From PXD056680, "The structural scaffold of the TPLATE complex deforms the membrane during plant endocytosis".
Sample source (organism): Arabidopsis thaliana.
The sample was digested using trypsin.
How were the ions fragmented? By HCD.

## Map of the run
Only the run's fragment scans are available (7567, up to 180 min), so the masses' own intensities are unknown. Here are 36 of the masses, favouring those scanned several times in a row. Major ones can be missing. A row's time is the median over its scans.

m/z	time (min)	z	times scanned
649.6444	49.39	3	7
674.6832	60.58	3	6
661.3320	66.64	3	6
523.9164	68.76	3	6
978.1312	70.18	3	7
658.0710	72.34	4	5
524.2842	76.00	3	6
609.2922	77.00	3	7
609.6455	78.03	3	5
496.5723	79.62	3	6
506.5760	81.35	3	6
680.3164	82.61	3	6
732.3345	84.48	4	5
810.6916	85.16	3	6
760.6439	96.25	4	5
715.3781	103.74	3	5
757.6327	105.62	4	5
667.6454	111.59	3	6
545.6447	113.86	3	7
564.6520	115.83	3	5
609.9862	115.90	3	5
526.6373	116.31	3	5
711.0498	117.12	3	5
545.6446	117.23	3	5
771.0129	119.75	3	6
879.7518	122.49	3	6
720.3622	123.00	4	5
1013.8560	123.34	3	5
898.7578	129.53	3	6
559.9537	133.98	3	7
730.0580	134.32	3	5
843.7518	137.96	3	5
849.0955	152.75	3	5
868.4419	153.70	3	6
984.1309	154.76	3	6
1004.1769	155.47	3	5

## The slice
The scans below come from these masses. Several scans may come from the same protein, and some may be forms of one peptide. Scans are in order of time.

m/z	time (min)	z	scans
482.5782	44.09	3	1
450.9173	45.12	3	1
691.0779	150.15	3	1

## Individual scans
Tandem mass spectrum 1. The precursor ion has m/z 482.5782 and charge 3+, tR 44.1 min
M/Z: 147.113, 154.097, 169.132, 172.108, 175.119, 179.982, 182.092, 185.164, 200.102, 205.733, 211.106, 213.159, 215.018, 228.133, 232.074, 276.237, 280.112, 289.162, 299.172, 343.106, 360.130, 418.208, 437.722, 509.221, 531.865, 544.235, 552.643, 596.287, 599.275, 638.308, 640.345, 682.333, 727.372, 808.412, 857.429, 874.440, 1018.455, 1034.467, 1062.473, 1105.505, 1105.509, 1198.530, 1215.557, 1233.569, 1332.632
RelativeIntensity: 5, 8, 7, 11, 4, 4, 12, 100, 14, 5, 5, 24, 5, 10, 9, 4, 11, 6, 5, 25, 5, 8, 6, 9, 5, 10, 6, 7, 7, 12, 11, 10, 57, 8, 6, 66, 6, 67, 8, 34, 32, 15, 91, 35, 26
Top hit: LVQAC[Carbamidomethyl]FSLHEKN
Match confidence: secure, 99%
From: Uncharacterized protein (AXX17_At4g41230, A0A178UUC0)
Peak identities: {"640.345": "y5", "727.372": "y6", "874.440": "y7", "437.722": "y7++", "1034.467": "y8", "1105.509": "y9", "1233.569": "y10", "1332.632": "y11", "213.159": "b2", "509.221": "y8-NH3++", "1215.557": "y10-H2O", "185.164": "a2", "172.108": "int. QA-CO", "200.102": "int. QA", "228.133": "int. VQ", "232.074": "int. AC[Carbamidomethyl]", "299.172": "int. VQA", "360.130": "int. QAC[Carbamidomethyl]"}

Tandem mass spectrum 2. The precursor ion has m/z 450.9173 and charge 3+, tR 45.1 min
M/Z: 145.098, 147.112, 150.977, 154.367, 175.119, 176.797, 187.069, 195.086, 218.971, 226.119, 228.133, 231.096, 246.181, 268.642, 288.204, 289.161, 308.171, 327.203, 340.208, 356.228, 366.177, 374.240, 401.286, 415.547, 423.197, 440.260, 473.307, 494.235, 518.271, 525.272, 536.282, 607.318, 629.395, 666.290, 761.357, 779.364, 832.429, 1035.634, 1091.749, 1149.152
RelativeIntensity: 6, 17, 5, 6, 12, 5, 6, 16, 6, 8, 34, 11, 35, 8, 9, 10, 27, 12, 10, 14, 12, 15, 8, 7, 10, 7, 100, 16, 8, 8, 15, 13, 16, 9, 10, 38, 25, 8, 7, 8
Top hit: LGHIDADGVVQVK
Match confidence: secure, 99%
From: DExH-box ATP-dependent RNA helicase DExH10 (HEN2, Q9ZVW2)
Peak identities: {"147.112": "y1", "246.181": "y2", "374.240": "y3", "473.307": "y4", "629.395": "y6", "308.171": "b3", "536.282": "b5", "268.642": "b5++", "607.318": "b6", "779.364": "b8", "356.228": "y3-H2O", "518.271": "b5-H2O", "761.357": "b8-H2O", "187.069": "int. DA", "195.086": "int. GH", "228.133": "int. VQ", "327.203": "int. VVQ", "366.177": "int. HID", "423.197": "int. GHID"}

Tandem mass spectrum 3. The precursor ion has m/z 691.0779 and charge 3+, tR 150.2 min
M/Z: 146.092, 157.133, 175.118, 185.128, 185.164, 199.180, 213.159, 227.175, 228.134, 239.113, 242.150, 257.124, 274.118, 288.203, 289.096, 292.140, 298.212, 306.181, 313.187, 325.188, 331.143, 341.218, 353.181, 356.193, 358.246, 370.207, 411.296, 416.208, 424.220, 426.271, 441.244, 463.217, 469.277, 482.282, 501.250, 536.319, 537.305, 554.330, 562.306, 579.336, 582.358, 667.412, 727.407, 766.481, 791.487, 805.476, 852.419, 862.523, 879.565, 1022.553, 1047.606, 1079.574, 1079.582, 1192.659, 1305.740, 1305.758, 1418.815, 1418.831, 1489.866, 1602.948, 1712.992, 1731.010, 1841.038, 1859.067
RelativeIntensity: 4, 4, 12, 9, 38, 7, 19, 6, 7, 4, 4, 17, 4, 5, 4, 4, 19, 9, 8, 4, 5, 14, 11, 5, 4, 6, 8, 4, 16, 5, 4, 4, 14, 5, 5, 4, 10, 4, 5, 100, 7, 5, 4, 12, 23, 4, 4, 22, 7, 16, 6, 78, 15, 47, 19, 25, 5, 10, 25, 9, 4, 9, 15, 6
Top hit: IVQQIAILIGC[Carbamidomethyl]AVLPH[Carbamidomethyl]LR
Match confidence: probable, 90%
From: hypothetical protein (AN1_LOCUS26742, A0A654GF01)
Peak identities: {"175.118": "y1", "288.203": "y2", "482.282": "y3", "579.336": "y4", "791.487": "y6", "862.523": "y7", "1022.553": "y8", "1079.574": "y9", "1192.659": "y10", "1305.740": "y11", "1418.831": "y12", "1489.866": "y13", "1602.948": "y14", "1731.010": "y15", "1859.067": "y16", "213.159": "b2", "341.218": "b3", "469.277": "b4", "582.358": "b5", "766.481": "b7", "879.565": "b8", "562.306": "y4-NH3", "185.164": "a2", "157.133": "int. IA-CO", "185.128": "int. IA", "199.180": "int. IL-CO", "227.175": "int. IL", "228.134": "int. VQ", "242.150": "int. QI", "257.124": "int. QQ", "289.096": "int. GC[Carbamidomethyl]A", "292.140": "int. PH[Carbamidomethyl]", "298.212": "int. IAI", "313.187": "int. QIA", "331.143": "int. IGC[Carbamidomethyl]", "356.193": "int. VQQ", "370.207": "int. QQI", "411.296": "int. IAIL", "426.271": "int. QIAI", "441.244": "int. QQIA"}

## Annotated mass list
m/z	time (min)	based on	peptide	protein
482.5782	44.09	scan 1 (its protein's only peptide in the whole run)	LVQAC[Carbamidomethyl]FSLHEKN	Uncharacterized protein (A0A178UUC0) (rests on one peptide)
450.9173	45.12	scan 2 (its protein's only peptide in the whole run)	LGHIDADGVVQVK	HEN2 (rests on one peptide)
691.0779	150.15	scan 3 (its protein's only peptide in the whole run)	IVQQIAILIGC[Carbamidomethyl]AVLPH[Carbamidomethyl]LR	hypothetical protein (A0A654GF01) (rests on one peptide)